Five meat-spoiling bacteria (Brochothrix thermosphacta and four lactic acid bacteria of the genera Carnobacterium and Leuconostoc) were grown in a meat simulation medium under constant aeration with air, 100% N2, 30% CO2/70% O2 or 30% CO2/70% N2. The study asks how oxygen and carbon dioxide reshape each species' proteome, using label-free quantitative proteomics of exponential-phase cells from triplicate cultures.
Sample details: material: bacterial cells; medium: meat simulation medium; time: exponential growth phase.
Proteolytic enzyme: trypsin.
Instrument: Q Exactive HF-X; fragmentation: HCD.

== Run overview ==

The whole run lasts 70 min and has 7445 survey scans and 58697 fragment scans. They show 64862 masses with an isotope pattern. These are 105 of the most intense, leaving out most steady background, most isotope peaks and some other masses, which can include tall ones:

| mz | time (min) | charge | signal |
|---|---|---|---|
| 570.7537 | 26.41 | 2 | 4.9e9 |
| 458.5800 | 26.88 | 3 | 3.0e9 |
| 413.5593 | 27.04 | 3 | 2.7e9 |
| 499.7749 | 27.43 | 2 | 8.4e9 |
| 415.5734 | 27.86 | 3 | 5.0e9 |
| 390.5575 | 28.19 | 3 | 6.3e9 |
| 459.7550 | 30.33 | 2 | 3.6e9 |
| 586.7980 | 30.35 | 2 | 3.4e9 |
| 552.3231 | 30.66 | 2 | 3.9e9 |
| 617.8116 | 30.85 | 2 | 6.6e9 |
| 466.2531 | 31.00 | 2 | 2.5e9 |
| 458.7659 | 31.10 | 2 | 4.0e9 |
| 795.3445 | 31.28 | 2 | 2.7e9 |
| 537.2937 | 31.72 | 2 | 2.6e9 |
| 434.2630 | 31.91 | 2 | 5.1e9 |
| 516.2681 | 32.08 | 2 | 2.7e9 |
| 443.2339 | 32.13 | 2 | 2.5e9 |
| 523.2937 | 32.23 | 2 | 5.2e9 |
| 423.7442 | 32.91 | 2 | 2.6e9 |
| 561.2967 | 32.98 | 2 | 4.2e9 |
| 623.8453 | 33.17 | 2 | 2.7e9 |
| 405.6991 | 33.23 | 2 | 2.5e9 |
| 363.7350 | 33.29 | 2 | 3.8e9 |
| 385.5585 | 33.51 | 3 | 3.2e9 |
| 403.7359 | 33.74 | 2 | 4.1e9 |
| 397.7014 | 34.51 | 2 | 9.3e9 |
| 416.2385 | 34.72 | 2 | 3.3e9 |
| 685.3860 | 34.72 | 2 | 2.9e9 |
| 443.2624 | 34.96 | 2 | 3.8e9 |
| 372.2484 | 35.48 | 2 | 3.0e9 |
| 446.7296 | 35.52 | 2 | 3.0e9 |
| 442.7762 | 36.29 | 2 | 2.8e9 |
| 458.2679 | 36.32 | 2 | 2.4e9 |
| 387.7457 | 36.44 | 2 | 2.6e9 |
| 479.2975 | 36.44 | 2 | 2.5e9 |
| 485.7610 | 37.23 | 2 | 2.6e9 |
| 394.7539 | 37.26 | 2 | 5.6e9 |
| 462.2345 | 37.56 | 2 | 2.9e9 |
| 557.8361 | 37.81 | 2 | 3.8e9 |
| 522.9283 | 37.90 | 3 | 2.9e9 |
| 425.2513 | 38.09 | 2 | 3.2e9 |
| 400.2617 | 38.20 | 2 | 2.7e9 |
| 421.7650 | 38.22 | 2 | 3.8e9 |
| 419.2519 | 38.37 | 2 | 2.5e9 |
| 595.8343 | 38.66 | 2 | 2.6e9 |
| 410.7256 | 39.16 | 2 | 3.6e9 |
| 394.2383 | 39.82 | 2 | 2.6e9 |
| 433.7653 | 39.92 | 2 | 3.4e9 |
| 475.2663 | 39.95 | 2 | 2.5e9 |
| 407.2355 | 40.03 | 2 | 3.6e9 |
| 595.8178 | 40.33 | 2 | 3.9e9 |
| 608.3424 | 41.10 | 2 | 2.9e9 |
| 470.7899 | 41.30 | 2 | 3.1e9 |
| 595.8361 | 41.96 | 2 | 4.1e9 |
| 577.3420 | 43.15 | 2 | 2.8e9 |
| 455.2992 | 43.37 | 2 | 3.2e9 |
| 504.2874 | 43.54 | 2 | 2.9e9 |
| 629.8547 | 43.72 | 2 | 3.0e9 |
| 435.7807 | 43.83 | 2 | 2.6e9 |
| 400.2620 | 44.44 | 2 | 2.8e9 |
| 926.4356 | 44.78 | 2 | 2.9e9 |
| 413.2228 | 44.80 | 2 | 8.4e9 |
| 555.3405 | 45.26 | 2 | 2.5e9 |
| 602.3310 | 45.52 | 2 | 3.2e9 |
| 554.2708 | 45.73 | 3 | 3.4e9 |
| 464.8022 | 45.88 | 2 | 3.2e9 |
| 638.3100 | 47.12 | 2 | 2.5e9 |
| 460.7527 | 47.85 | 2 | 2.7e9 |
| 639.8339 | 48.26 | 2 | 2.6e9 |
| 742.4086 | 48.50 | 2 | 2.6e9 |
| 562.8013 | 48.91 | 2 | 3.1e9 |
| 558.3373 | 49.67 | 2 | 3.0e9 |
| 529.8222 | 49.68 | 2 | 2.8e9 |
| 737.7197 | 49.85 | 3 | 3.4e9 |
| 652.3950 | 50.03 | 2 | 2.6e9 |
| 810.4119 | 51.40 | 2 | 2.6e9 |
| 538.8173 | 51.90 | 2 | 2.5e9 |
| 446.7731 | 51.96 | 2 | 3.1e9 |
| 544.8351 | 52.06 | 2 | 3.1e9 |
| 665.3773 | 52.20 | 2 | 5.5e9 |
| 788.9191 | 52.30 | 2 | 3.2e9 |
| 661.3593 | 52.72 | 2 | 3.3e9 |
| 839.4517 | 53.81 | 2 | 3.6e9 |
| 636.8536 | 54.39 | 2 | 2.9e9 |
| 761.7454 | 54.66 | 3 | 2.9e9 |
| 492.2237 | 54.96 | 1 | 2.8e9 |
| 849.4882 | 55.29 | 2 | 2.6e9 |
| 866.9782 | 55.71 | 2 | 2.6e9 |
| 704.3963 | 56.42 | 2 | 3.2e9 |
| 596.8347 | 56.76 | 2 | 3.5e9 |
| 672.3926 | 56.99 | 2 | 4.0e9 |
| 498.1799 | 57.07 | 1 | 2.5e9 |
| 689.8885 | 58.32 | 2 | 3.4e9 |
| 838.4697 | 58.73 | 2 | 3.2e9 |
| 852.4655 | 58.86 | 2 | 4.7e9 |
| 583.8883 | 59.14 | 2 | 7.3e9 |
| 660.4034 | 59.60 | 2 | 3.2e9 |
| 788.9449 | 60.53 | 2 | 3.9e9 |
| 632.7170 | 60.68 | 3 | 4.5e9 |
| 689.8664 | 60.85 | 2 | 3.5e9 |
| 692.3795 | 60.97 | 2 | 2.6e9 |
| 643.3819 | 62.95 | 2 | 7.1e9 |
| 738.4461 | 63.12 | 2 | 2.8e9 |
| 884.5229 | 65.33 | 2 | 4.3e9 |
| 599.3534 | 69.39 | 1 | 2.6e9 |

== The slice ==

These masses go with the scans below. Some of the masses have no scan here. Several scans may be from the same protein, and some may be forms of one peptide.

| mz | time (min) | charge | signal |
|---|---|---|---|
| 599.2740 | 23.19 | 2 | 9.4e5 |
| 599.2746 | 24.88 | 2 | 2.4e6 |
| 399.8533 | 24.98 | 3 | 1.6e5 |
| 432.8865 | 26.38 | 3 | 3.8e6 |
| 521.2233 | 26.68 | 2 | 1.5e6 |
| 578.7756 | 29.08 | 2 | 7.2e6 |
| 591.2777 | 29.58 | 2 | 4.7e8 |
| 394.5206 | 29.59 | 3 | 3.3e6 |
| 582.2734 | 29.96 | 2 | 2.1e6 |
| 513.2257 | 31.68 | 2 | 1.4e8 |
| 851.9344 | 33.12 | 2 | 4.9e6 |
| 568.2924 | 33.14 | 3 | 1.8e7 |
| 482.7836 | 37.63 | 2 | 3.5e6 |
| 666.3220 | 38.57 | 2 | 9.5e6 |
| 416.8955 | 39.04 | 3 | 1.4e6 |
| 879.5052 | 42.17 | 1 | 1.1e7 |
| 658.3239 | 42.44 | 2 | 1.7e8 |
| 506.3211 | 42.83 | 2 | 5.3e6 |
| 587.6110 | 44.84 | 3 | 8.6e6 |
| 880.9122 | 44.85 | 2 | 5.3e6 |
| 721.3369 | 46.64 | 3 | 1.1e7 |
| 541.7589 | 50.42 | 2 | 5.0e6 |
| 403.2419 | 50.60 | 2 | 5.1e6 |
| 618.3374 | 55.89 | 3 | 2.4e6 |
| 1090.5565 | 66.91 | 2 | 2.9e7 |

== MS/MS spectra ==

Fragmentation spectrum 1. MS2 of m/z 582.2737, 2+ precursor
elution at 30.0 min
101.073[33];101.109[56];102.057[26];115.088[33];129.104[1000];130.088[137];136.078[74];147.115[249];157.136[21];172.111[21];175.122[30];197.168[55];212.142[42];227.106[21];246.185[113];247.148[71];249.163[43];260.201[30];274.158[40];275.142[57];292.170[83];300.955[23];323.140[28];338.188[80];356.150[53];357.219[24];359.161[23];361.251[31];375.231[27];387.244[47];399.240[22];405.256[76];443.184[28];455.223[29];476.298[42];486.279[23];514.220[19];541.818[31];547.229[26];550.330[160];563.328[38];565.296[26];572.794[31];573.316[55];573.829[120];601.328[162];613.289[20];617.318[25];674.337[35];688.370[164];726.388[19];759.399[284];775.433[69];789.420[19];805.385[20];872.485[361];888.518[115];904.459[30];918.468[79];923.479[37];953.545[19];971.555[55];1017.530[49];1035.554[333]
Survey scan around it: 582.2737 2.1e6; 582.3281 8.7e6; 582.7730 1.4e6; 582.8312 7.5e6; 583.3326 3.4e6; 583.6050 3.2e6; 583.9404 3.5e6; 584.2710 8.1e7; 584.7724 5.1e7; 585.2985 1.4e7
Peak labels:
mz,ion
101.109,imm(K)
102.057,imm(E)
129.104,y1-H2O
130.088,y1-NH3
147.115,y1
227.106,y2-NH3
359.161,y3
399.240,b3
486.279,b4
547.229,y5
617.318,b5
674.337,b6
805.385,b7
Candidate sequences:
1. RIESMGMDD[-18.0106]K (speculative, 30%)
2. RIESMGMD[-18.0106]DK (speculative, 5%)
Same sequence; the site is what is uncertain.

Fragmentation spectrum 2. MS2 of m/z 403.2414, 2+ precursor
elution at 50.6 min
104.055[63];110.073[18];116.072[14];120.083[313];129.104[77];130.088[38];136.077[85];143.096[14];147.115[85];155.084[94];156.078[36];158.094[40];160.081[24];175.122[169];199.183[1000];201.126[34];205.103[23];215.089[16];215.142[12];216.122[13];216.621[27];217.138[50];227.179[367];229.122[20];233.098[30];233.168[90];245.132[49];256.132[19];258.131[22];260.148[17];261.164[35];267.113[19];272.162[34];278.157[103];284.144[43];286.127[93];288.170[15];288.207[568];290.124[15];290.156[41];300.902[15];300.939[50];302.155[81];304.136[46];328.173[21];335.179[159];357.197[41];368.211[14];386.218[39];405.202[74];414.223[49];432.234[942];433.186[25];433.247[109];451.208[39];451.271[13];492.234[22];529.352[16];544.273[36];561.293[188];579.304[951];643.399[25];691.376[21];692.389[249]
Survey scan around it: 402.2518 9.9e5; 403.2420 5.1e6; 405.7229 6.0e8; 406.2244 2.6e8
Peak labels:
mz,ion
104.055,imm(M)
120.083,imm(F)
129.104,y1-H2O
130.088,y1-NH3
147.115,y1
155.084,int(PG)
199.183,a2
216.621,y4(2+)
217.138,int(FP-CO)
227.179,b2
233.168,int(LF-CO)
245.132,int(FP)
260.148,y2-H2O
261.164,int(LF)
278.157,y2
286.127,int(PGM)
290.156,y5(2+)
302.155,int(FPG)
335.179,y3
414.223,y4-H2O
432.234,y4
579.304,y5
692.389,y6
Candidate sequences:
1. LLFPGMK (firm, 99%)

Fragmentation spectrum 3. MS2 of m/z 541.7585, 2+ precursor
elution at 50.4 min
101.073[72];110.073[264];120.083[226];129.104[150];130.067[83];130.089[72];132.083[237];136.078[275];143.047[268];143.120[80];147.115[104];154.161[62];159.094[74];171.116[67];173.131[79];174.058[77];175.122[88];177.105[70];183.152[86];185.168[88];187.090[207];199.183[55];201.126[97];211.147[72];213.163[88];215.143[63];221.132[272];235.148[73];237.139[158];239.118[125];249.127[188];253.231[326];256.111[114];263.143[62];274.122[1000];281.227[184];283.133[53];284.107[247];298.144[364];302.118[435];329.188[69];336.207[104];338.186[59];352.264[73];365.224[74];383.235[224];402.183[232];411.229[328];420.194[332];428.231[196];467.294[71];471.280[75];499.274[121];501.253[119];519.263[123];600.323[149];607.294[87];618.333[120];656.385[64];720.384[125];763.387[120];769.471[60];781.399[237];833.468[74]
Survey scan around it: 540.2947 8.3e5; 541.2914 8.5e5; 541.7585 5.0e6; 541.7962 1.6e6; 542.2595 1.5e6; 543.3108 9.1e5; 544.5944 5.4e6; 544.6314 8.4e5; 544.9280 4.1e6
Peak labels:
mz,ion
110.073,imm(H)
136.078,imm(Y)
159.094,imm(W)
274.122,a2
283.133,y2
284.107,b2-H2O
302.118,b2
336.207,int(VVH)
338.186,int(VHT)
402.183,y3-H2O
420.194,y3
499.274,int(YVVH)
501.253,y4-H2O
519.263,y4
600.323,y5-H2O
618.333,y5
763.387,y6-H2O
781.399,y6
Candidate sequences:
1. DWYVVHTY (firm, 99%)

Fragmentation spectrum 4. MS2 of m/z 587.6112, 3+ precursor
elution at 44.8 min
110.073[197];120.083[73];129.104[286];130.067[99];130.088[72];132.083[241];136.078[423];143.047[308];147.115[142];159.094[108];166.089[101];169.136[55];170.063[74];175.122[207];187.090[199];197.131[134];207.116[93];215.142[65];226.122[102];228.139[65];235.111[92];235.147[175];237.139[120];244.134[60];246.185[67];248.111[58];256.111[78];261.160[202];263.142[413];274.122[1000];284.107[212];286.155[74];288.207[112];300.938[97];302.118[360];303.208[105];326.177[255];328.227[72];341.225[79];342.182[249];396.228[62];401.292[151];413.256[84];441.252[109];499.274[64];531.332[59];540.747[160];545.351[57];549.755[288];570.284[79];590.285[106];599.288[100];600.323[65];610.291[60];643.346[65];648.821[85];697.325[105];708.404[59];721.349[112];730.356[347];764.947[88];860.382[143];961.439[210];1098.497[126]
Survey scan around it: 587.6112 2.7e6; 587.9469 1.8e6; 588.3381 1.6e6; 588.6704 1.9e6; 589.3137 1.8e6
Compared with scan 3, the neutral mass is about 678.31 Da heavier. Shared peaks include scan 3's b2. Shifted by that mass: scan 3's y2 to 961.439 (y8 here), y3 to 1098.497 (y9 here).
Peak labels:
mz,ion
110.073,imm(H)
129.104,y1-H2O
130.088,y1-NH3
136.078,imm(Y)
147.115,y1
159.094,imm(W)
187.090,y3-NH3(2+)
235.147,int(YV-CO)
237.139,int(VH)
244.134,y2-NH3
261.160,y2
263.142,int(YV)
274.122,a2
284.107,b2-H2O
302.118,b2
499.274,int(YVVH)
540.747,y9-H2O(2+)
549.755,y9(2+)
590.285,y10-H2O(2+)
599.288,y10(2+)
610.291,y5
648.821,y11(2+)
697.325,y6
721.349,y12-H2O(2+)
730.356,y12(2+)
860.382,y7
961.439,y8
1098.497,y9
Candidate sequences:
1. DWYVVHTYSGYENK (firm, 99%)

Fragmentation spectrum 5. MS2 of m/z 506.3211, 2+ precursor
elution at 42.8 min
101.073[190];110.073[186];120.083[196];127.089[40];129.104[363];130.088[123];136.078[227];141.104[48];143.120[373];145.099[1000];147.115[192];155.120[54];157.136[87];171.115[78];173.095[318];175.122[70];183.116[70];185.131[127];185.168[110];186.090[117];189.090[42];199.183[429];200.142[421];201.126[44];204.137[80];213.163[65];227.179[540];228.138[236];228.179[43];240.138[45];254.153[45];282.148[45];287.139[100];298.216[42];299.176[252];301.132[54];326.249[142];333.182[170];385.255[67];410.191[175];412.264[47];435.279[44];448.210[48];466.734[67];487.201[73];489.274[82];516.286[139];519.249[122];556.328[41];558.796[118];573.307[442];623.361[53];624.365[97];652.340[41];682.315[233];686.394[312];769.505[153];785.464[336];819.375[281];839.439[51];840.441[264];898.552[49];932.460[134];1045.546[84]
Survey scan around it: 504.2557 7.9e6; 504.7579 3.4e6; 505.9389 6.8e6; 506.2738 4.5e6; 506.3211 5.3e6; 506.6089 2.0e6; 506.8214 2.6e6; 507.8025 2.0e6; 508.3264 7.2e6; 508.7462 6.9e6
Peak labels:
mz,ion
129.104,y1-H2O
130.088,y1-NH3
147.115,y1
186.090,int(GAG)
199.183,a2
204.137,y2
227.179,b2
326.249,b3
516.286,y6
573.307,y7
686.394,y8
785.464,y9
898.552,y10
Candidate sequences:
1. ILVLGPSGAGK (firm, 99%)
Apparently also in the isolation window: TANIALIHYADGEK (3+), giving b2 173.095, b3 287.139, y3 333.182, y4 448.210, y5 519.249, y6 682.315, y7 819.375, y8 932.460, y9 1045.546

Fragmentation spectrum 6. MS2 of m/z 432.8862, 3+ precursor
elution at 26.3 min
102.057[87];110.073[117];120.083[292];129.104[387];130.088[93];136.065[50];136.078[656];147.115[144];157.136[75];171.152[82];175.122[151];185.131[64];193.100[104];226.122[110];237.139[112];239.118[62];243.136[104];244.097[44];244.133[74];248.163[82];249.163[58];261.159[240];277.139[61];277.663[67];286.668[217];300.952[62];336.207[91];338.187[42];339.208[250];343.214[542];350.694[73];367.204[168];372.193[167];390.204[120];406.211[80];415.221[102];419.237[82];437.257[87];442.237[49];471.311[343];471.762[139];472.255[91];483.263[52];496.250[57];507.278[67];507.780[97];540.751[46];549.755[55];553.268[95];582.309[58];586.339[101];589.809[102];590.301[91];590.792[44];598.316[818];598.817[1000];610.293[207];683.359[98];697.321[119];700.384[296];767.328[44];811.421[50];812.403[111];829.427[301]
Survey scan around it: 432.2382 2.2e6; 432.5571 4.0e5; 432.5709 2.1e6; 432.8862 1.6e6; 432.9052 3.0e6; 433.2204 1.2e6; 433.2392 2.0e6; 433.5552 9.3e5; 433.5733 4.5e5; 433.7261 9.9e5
Relative to scan 4, this peptide measures about 464.18 Da lighter. Shared peaks include that scan's y1, y2, y5, y6 and y9(2+).
Peak labels:
mz,ion
102.057,imm(E)
110.073,imm(H)
129.104,y1-H2O
130.088,y1-NH3
136.078,imm(Y)
147.115,y1
171.152,a2
244.133,y2-NH3
261.159,y2
277.139,y4(2+)
336.207,b3
338.187,int(VHT)
372.193,y3-H2O
390.204,y3
437.257,b4
540.751,y9-H2O(2+)
549.755,y9(2+)
553.268,y4
582.309,b5-H2O
610.293,y5
697.321,y6
Candidate sequences:
1. VVHTYSGYENK (firm, 99%)

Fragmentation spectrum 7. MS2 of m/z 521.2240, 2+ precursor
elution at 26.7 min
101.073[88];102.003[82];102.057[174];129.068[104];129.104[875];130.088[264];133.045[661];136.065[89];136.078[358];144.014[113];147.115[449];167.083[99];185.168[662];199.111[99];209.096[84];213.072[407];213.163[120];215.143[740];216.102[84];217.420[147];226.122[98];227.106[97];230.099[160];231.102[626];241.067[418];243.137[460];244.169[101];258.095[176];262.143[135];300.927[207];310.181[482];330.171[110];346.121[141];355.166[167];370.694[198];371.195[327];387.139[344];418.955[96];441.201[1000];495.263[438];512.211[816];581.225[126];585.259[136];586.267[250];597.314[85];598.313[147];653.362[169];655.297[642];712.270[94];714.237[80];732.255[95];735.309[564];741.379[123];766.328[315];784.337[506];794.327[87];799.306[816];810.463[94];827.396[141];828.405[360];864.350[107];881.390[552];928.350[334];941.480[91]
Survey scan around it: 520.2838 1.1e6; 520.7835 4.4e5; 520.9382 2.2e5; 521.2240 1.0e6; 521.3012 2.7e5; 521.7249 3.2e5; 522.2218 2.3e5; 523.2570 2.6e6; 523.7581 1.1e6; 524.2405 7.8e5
Peak labels:
mz,ion
102.057,imm(E)
129.104,y1-H2O
130.088,y1-NH3
147.115,y1
215.143,a2
243.137,b2
262.143,y2
330.171,b3
512.211,precursor-H2O(2+)
581.225,y5
712.270,y6
735.309,y7-CH4SO
799.306,y7
864.350,y8-CH4SO
928.350,y8
Candidate sequences:
1. IESMGM[+15.9949]DDK (good, 95%)

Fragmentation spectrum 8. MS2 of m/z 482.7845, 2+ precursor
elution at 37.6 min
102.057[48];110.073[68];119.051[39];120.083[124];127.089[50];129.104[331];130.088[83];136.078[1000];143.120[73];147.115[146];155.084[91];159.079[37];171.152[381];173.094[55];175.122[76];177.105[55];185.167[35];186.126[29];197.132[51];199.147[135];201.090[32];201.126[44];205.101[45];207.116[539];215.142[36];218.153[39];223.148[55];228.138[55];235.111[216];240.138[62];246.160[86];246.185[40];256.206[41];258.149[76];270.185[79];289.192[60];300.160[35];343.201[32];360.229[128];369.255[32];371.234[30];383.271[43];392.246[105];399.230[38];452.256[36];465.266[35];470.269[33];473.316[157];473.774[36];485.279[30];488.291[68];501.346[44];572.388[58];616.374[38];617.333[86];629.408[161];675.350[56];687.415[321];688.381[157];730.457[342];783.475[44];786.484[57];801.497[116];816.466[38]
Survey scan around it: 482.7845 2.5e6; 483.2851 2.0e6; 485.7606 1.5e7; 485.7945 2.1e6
Peak labels:
mz,ion
129.104,y1-H2O
130.088,y1-NH3
136.078,imm(Y)
147.115,y1
155.084,int(AT-H2O)
159.079,int(TG)
173.094,int(AT)
207.116,a2
228.138,int(IN)
235.111,b2
240.138,int(TGV-H2O)
246.185,y2
258.149,int(TGV)
270.185,int(GVI)
343.201,y3-NH3
360.229,y3
371.234,int(TGVI)
392.246,y8-H2O(2+)
473.316,y4
473.774,precursor-H2O(2+)
572.388,y5
629.408,y6
730.457,y7
801.497,y8
Candidate sequences:
1. YATGVINVK (firm, 99%)

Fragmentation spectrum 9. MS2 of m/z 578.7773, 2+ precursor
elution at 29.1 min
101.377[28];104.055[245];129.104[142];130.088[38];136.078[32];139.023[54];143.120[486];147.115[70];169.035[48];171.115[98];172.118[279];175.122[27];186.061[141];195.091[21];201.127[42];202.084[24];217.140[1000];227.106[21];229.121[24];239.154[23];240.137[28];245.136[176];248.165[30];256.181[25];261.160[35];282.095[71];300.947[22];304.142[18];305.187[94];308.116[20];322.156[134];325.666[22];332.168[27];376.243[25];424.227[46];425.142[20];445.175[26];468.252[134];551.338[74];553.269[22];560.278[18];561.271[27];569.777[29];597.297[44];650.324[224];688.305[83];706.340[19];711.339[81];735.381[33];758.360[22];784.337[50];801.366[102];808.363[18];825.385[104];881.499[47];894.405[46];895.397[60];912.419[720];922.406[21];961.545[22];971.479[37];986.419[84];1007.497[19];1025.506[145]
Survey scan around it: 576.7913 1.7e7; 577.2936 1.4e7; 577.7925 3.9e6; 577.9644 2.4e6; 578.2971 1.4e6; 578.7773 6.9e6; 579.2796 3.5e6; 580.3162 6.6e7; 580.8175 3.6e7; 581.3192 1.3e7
Peak labels:
mz,ion
104.055,imm(M)
129.104,y1-H2O
130.088,y1-NH3
136.078,imm(Y)
147.115,y1
201.127,int(LS)
202.084,int(SN)
217.140,a2
245.136,b2
248.165,y2
305.187,y3
332.168,b3
445.175,int(SNNE)
468.252,y4
569.777,precursor-H2O(2+)
597.297,y5
711.339,y6
808.363,y7-NH3
825.385,y7
894.405,y8-H2O
895.397,y8-NH3
912.419,y8
1007.497,y9-H2O
1025.506,y9
Candidate sequences:
1. MLSNNEYGTK (firm, 99%)

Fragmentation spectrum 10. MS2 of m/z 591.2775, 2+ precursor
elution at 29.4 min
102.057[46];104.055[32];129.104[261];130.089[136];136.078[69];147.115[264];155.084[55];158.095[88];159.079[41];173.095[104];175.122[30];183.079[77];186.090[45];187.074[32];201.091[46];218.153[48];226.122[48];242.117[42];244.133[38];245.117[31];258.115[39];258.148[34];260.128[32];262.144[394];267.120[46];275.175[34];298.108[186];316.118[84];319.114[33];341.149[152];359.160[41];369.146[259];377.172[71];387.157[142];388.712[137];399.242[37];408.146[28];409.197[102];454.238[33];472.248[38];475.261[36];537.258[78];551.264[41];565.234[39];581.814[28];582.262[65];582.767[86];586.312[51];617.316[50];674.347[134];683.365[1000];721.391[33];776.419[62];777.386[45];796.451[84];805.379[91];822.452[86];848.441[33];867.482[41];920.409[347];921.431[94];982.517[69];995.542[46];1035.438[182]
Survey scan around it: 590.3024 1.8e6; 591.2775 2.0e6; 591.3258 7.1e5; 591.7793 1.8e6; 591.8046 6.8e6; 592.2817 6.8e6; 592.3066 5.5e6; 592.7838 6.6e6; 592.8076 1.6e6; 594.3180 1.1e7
Peak labels:
mz,ion
102.057,imm(E)
104.055,imm(M)
129.104,y1-H2O
130.089,y1-NH3
147.115,y1
244.133,y2-H2O
245.117,y2-NH3
262.144,y2
359.160,y3-H2O
377.172,y3
399.242,b3
565.234,y5
582.767,precursor-NH3(2+)
617.316,b5
777.386,a7
805.379,b7
920.409,b8
1035.438,b9
Candidate sequences:
1. RIESMGMDDK (firm, 99%)

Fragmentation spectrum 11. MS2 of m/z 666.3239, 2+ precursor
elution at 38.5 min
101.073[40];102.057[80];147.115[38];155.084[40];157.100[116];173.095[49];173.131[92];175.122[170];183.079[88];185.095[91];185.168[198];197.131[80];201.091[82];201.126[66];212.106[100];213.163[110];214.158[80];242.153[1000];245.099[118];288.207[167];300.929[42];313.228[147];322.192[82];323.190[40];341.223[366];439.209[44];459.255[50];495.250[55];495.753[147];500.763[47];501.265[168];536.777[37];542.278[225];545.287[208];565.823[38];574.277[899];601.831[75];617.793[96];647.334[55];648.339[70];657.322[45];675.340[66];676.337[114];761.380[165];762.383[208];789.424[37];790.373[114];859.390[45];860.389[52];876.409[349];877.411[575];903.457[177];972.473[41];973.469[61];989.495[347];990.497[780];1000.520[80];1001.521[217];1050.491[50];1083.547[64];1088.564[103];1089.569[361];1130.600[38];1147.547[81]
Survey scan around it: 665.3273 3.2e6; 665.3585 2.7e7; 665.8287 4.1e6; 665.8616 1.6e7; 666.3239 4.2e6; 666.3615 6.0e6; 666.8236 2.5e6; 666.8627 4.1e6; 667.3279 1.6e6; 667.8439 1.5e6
Peak labels:
mz,ion
102.057,imm(E)
157.100,a2
175.122,y1
185.095,b2
542.278,b5
574.277,y9(2+)
617.793,y10(2+)
657.322,precursor-H2O(2+)
675.340,y5
790.373,y6
903.457,y7
1050.491,y8
1083.547,y9-CH4SO
1147.547,y9
Candidate sequences:
1. PSPM[+15.9949]LDEEIER (firm, 99%)

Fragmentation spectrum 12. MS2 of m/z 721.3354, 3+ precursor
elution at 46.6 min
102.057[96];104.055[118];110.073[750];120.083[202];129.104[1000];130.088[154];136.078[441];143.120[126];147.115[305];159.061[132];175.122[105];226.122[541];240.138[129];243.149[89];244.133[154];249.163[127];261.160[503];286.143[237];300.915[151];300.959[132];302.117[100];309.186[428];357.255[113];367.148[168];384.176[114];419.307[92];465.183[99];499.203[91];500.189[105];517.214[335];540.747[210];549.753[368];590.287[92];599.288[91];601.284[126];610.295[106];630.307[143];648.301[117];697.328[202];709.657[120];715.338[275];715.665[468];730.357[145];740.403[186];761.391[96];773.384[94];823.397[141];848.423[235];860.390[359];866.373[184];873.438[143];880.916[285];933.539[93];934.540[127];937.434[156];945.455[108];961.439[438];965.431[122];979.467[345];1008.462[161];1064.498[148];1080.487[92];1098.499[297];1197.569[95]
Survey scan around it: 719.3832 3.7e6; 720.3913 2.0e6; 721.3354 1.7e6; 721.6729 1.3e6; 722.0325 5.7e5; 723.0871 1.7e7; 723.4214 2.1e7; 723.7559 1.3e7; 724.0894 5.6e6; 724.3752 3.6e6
Against scan 4, the neutral mass is about 401.17 Da heavier. The peaks in common include scan 4's y5, y6, y7, y8, y9, y9(2+), y10(2+) and y12(2+).
Peak labels:
mz,ion
102.057,imm(E)
104.055,imm(M)
110.073,imm(H)
129.104,y1-H2O
130.088,y1-NH3
136.078,imm(Y)
147.115,y1
243.149,y2-H2O
244.133,y2-NH3
261.160,y2
302.117,int(DW)
384.176,b3-H2O
465.183,int(DWY)
499.203,b4-H2O
500.189,b4-NH3
517.214,b4
540.747,y9-H2O(2+)
549.753,y9(2+)
590.287,y10-H2O(2+)
599.288,y10(2+)
601.284,b9(2+)
610.295,y5
630.307,y15(3+)
697.328,y6
715.338,precursor-H2O(3+)
715.665,precursor-NH3(3+)
730.357,y12(2+)
823.397,y13(2+)
860.390,y7
880.916,y14(2+)
937.434,a7
961.439,y8
965.431,b7
1064.498,b8
1080.487,y9-H2O
1098.499,y9
1197.569,y10
Candidate sequences:
1. [+27.9949]-MNKDWYVVHTYSGYENK (good, 85%)

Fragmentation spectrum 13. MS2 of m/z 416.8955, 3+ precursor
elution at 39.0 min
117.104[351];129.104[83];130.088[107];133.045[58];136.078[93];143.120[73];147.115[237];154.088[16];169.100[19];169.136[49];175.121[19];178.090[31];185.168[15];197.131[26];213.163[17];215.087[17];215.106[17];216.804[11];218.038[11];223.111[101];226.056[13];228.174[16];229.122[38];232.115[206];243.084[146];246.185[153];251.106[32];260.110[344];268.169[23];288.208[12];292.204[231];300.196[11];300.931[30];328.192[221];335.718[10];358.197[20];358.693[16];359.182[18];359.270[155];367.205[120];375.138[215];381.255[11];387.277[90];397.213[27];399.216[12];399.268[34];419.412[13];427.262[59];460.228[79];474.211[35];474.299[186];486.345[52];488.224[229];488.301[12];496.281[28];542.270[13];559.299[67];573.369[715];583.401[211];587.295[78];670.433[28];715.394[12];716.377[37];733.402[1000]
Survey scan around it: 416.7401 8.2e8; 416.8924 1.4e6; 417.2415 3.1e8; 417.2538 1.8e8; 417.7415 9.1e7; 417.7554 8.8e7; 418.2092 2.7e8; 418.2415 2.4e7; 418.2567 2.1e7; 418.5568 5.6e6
Peak labels: no ion series assigned
Candidate sequences: none found

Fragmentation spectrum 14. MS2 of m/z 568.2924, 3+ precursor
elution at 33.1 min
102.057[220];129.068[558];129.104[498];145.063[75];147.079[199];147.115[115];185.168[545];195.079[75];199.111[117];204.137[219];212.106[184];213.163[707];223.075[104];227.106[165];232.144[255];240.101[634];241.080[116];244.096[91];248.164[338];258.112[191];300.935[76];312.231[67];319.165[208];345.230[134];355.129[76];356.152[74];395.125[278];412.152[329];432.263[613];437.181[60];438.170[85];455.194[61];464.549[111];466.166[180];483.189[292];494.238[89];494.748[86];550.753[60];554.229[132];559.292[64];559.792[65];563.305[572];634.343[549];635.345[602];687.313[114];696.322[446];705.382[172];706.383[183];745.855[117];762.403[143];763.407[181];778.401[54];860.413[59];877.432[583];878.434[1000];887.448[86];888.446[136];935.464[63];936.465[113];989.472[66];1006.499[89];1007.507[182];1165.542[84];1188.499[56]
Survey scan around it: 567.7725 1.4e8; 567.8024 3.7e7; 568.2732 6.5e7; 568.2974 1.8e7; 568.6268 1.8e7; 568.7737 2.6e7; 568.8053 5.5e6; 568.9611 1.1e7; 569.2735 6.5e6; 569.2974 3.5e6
Peak labels:
mz,ion
102.057,imm(E)
129.104,y1-H2O
147.115,y1
185.168,a2
204.137,y2
213.163,b2
312.231,b3
319.165,y3
464.549,y12(3+)
687.313,y12-H2O(2+)
696.322,y12(2+)
745.855,y13(2+)
778.401,y7
1165.542,y10
Candidate sequences:
1. VLVPEEEETETKN[+0.9840]GK (firm, 99%)

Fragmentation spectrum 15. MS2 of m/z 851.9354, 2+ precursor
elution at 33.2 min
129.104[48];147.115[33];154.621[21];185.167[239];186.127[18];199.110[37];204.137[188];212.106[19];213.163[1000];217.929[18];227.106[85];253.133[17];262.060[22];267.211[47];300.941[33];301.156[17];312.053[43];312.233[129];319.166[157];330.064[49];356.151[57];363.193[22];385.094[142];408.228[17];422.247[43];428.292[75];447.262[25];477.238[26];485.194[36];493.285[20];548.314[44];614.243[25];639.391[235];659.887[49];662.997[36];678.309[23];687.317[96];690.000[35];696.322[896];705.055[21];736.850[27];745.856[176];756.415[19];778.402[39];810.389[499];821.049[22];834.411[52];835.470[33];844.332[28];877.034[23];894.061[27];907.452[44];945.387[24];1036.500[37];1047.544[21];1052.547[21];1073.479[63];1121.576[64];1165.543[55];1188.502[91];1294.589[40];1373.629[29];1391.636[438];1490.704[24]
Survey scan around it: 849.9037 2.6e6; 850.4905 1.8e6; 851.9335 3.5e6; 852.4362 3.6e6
Same neutral mass as scan 14, at another charge and at about the same time. Recurring here: scan 14's b3, y1, y2, y3, y7, y10, y12(2+) and y13(2+).
Peak labels:
mz,ion
129.104,y1-H2O
147.115,y1
185.167,a2
186.127,y2-H2O
199.110,int(PE-CO)
204.137,y2
213.163,b2
227.106,int(PE)
301.156,y3-H2O
312.233,b3
319.166,y3
356.151,int(PEE)
447.262,y4
485.194,int(PEEE)
548.314,y5
614.243,int(PEEEE)
687.317,y12-H2O(2+)
696.322,y12(2+)
736.850,y13-H2O(2+)
745.856,y13(2+)
778.402,y7
907.452,y8
1036.500,y9
1165.543,y10
1294.589,y11
1373.629,y12-H2O
1391.636,y12
1490.704,y13
Candidate sequences:
1. VLVPEEEETETKN[+0.9840]GK (firm, 99%)

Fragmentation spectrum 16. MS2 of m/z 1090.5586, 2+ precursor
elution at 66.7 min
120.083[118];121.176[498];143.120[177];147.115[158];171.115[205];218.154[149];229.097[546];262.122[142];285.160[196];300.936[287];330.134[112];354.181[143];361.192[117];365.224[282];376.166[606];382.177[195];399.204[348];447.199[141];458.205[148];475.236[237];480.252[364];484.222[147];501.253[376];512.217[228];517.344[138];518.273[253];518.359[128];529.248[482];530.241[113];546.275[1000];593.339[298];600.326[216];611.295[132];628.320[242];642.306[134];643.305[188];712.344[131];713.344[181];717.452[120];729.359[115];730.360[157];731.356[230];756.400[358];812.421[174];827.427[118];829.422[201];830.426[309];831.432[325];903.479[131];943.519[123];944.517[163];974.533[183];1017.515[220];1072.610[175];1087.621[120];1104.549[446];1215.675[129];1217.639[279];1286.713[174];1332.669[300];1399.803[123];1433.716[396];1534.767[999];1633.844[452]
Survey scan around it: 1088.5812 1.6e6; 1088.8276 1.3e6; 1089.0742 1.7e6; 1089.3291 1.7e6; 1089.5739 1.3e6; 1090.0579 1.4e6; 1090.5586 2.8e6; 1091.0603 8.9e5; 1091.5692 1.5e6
Peak labels: no ion series assigned
Candidate sequences: unknown

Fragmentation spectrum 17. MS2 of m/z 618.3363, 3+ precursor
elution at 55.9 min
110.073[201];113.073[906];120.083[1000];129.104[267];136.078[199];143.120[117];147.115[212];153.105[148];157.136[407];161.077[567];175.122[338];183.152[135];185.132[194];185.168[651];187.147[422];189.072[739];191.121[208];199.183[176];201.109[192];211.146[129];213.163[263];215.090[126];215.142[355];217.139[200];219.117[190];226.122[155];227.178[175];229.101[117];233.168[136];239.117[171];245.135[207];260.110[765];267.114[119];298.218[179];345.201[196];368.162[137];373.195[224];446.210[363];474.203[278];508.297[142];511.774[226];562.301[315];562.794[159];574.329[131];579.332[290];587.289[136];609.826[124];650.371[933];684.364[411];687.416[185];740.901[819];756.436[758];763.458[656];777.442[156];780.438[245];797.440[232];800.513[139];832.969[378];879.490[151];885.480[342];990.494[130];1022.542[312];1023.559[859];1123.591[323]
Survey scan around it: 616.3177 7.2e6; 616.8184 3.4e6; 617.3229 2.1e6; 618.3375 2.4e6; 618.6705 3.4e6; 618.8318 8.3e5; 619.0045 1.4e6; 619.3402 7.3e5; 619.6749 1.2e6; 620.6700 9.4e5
Peak labels:
mz,ion
110.073,imm(H)
161.077,a2
175.122,y1
189.072,b2
260.110,b3
298.218,int(AIL)
345.201,a4
368.162,int(THE)
373.195,b4
511.774,y8(2+)
562.301,y9(2+)
684.364,y11(2+)
740.901,y12(2+)
756.436,y6
832.969,y14(2+)
885.480,y7
1022.542,y8
1123.591,y9
Candidate sequences:
1. GMAILMITHEPEIIER (firm, 99%)

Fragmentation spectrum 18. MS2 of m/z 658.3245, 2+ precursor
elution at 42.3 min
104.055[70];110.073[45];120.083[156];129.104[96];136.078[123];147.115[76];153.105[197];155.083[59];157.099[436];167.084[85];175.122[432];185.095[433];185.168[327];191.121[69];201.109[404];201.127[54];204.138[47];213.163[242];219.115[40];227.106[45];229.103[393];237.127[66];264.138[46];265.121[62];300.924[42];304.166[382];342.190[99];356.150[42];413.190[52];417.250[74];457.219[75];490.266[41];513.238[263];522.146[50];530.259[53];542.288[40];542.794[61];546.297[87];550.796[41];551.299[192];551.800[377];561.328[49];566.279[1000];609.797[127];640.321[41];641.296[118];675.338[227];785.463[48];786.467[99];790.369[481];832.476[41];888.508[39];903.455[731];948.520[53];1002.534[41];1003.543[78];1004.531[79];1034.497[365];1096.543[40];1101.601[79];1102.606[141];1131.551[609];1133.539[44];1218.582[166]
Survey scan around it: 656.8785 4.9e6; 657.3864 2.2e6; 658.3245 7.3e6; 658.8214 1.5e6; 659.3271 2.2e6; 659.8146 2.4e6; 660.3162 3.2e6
Relative to scan 11, this peptide measures about 16.00 Da lighter. Shared peaks include scan 11's b2, y1, y5, y6 and y7. Shifted by that mass, divided by the ion's charge: scan 11's y8 to 1034.497, y9 to 1131.551, y9(2+) to 566.279, y10(2+) to 609.797.
Peak labels:
mz,ion
104.055,imm(M)
157.099,a2
167.084,b2-H2O
175.122,y1
185.095,b2
201.109,int(PM-CO)
229.103,int(PM)
264.138,b3-H2O
304.166,y2
342.190,int(PML)
413.190,b4
417.250,y3
457.219,int(PMLD)
546.297,y4
566.279,y9(2+)
609.797,y10(2+)
675.338,y5
790.369,y6
903.455,y7
1034.497,y8
1131.551,y9
1218.582,y10
Candidate sequences:
1. PSPMLDEEIER (firm, 99%)

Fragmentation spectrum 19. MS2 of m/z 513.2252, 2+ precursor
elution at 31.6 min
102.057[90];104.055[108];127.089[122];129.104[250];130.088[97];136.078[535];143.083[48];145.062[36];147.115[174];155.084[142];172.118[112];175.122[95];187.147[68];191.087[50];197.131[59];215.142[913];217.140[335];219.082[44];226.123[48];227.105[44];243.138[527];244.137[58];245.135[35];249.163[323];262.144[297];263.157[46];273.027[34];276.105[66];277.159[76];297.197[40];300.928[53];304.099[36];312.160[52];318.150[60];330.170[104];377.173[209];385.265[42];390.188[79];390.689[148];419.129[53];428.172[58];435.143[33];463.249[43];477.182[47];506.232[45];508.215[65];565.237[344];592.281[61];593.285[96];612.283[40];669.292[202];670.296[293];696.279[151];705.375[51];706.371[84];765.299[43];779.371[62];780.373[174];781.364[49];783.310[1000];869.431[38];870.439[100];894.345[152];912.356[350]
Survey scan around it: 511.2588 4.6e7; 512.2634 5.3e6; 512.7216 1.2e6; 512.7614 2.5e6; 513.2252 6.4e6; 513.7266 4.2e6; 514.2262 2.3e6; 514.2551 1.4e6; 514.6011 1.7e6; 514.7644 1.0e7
Against scan 7, this peptide measures about 16.00 Da lighter. Recurring here: that scan's b2, b3, y1 and y2. Shifted by that mass: scan 7's y5 to 565.237, y6 to 696.279, y7 to 783.310, y8 to 912.356.
Peak labels:
mz,ion
102.057,imm(E)
104.055,imm(M)
129.104,y1-H2O
130.088,y1-NH3
147.115,y1
191.087,int(SM-CO)
215.142,a2
219.082,int(SM)
243.138,b2
262.144,y2
276.105,int(SMG)
304.099,int(GMD)
312.160,b3-H2O
330.170,b3
377.173,y3
419.129,int(GMDD)
435.143,int(MGMD)
508.215,y4
565.237,y5
696.279,y6
765.299,y7-H2O
783.310,y7
894.345,y8-H2O
912.356,y8
Candidate sequences:
1. IESMGMDDK (firm, 99%)

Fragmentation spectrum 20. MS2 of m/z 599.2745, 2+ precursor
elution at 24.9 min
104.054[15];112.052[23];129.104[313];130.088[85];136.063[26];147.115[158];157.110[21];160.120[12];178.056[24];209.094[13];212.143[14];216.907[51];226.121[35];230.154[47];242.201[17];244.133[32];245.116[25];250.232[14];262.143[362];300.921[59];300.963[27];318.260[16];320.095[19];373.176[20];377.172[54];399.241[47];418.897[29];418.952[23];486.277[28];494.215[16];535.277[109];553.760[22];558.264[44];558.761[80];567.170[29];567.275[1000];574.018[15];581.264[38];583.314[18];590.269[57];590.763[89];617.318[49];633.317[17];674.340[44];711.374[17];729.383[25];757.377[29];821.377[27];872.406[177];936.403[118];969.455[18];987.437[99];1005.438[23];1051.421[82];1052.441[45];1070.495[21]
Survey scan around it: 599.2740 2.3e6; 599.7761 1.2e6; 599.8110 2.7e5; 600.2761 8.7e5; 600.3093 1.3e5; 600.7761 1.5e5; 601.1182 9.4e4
Relative to scan 10, this peptide measures about 15.99 Da heavier. Recurring here: scan 10's b3, b5, y1, y2 and y3. Shifted by that mass: that scan's b7 to 821.377, b8 to 936.403, b9 to 1051.421.
Peak labels:
mz,ion
104.054,imm(M)
129.104,y1-H2O
130.088,y1-NH3
147.115,y1
242.201,a2
244.133,y2-H2O
245.116,y2-NH3
262.143,y2
320.095,int(GM[+15.9949]D)
377.172,y3
399.241,b3
486.277,b4
567.275,precursor-CH4SO(2+)
590.269,precursor-H2O(2+)
590.763,precursor-NH3(2+)
617.318,b5
674.340,b6
757.377,b7-CH4SO
821.377,b7
872.406,b8-CH4SO
936.403,b8
987.437,b9-CH4SO
1051.421,b9
Candidate sequences:
1. RIESMGM[+15.9949]DDK (good, 95%)

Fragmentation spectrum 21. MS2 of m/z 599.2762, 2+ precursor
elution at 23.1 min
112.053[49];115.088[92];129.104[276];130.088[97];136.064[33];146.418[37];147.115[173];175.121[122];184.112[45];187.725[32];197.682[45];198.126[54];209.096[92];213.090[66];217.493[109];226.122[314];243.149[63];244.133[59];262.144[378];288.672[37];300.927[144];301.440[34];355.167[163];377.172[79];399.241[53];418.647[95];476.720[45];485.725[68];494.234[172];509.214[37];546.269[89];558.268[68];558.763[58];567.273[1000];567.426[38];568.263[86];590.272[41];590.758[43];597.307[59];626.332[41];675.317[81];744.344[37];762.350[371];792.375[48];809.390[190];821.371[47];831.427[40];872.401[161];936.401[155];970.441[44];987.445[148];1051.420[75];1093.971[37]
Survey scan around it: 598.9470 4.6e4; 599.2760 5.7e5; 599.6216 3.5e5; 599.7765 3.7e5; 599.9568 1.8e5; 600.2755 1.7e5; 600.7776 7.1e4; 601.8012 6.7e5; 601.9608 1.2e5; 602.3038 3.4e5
The same precursor as scan 20, but 2 min earlier. A modification may sit on another residue here, which would move the fragments between the two sites. Recurring here: scan 20's b3, b7, b8, b9, y1, y2 and y3.
Peak labels:
mz,ion
129.104,y1-H2O
130.088,y1-NH3
147.115,y1
244.133,y2-H2O
262.144,y2
377.172,y3
399.241,b3
567.273,precursor-CH4SO(2+)
590.272,precursor-H2O(2+)
590.758,precursor-NH3(2+)
626.332,b6-CH4SO
821.371,b7
872.401,b8-CH4SO
936.401,b8
1051.420,b9
Candidate sequences:
1. RIESM[+15.9949]GMDDK (fair, 65%)
2. RIESMGM[+15.9949]DDK (speculative, 25%)
Same sequence; the site is what is uncertain.

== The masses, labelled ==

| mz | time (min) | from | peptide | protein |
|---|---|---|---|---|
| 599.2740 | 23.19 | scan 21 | RIESM[+15.9949]GMDDK (site uncertain) | nusG |
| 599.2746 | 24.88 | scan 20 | RIESMGM[+15.9949]DDK | nusG |
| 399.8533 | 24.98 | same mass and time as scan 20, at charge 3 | RIESMGM[+15.9949]DDK | nusG |
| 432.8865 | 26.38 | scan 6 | VVHTYSGYENK | nusG |
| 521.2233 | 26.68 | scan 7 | IESMGM[+15.9949]DDK | nusG |
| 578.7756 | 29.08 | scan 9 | MLSNNEYGTK | ABC transporter ATP-binding protein (A0A291BY22) |
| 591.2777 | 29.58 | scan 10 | RIESMGMDDK | nusG |
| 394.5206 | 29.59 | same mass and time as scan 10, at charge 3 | RIESMGMDDK | nusG |
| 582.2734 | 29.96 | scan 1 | RIESMGMDD[-18.0106]K (only a guess) | nusG, if the peptide is right |
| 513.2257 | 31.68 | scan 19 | IESMGMDDK | nusG |
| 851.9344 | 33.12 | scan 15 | VLVPEEEETETKN[+0.9840]GK | nusG |
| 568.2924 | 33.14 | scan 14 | VLVPEEEETETKN[+0.9840]GK | nusG |
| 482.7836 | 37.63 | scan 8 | YATGVINVK | ABC transporter ATP-binding protein (A0A291BY22) |
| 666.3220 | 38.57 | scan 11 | PSPM[+15.9949]LDEEIER | nusG |
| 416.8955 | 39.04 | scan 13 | not assigned | - |
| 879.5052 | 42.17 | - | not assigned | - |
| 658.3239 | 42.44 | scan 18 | PSPMLDEEIER | nusG |
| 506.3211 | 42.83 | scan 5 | ILVLGPSGAGK | ABC transporter ATP-binding protein (A0A291BY22) |
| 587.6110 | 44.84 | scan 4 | DWYVVHTYSGYENK | nusG |
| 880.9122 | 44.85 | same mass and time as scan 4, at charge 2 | DWYVVHTYSGYENK | nusG |
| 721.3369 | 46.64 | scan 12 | [+27.9949]-MNKDWYVVHTYSGYENK | nusG |
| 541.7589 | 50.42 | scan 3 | DWYVVHTY | nusG |
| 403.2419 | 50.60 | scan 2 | LLFPGMK | ABC transporter ATP-binding protein (A0A291BY22) |
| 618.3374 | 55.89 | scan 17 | GMAILMITHEPEIIER | ABC transporter ATP-binding protein (A0A291BY22) |
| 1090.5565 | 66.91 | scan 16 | not assigned | - |

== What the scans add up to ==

- Scans 2, 5, 8, 9 and 17: 5 peptides of ABC transporter ATP-binding protein (CNY62_06685, A0A291BY22). These scans cover residues 4-13, 17-23, 40-50 and 433-457 of its 467 residues.
- Scans 3, 4, 6, 7, 10, 11, 12, 14, 15, 18, 19, 20 and 21: 8 peptides of Transcription termination/antitermination protein NusG (nusG, A0A1D2L4X2). These scans cover residues 1-17, 25-34, 38-52 and 98-108 of its 177 residues. Scan 1 may belong here too.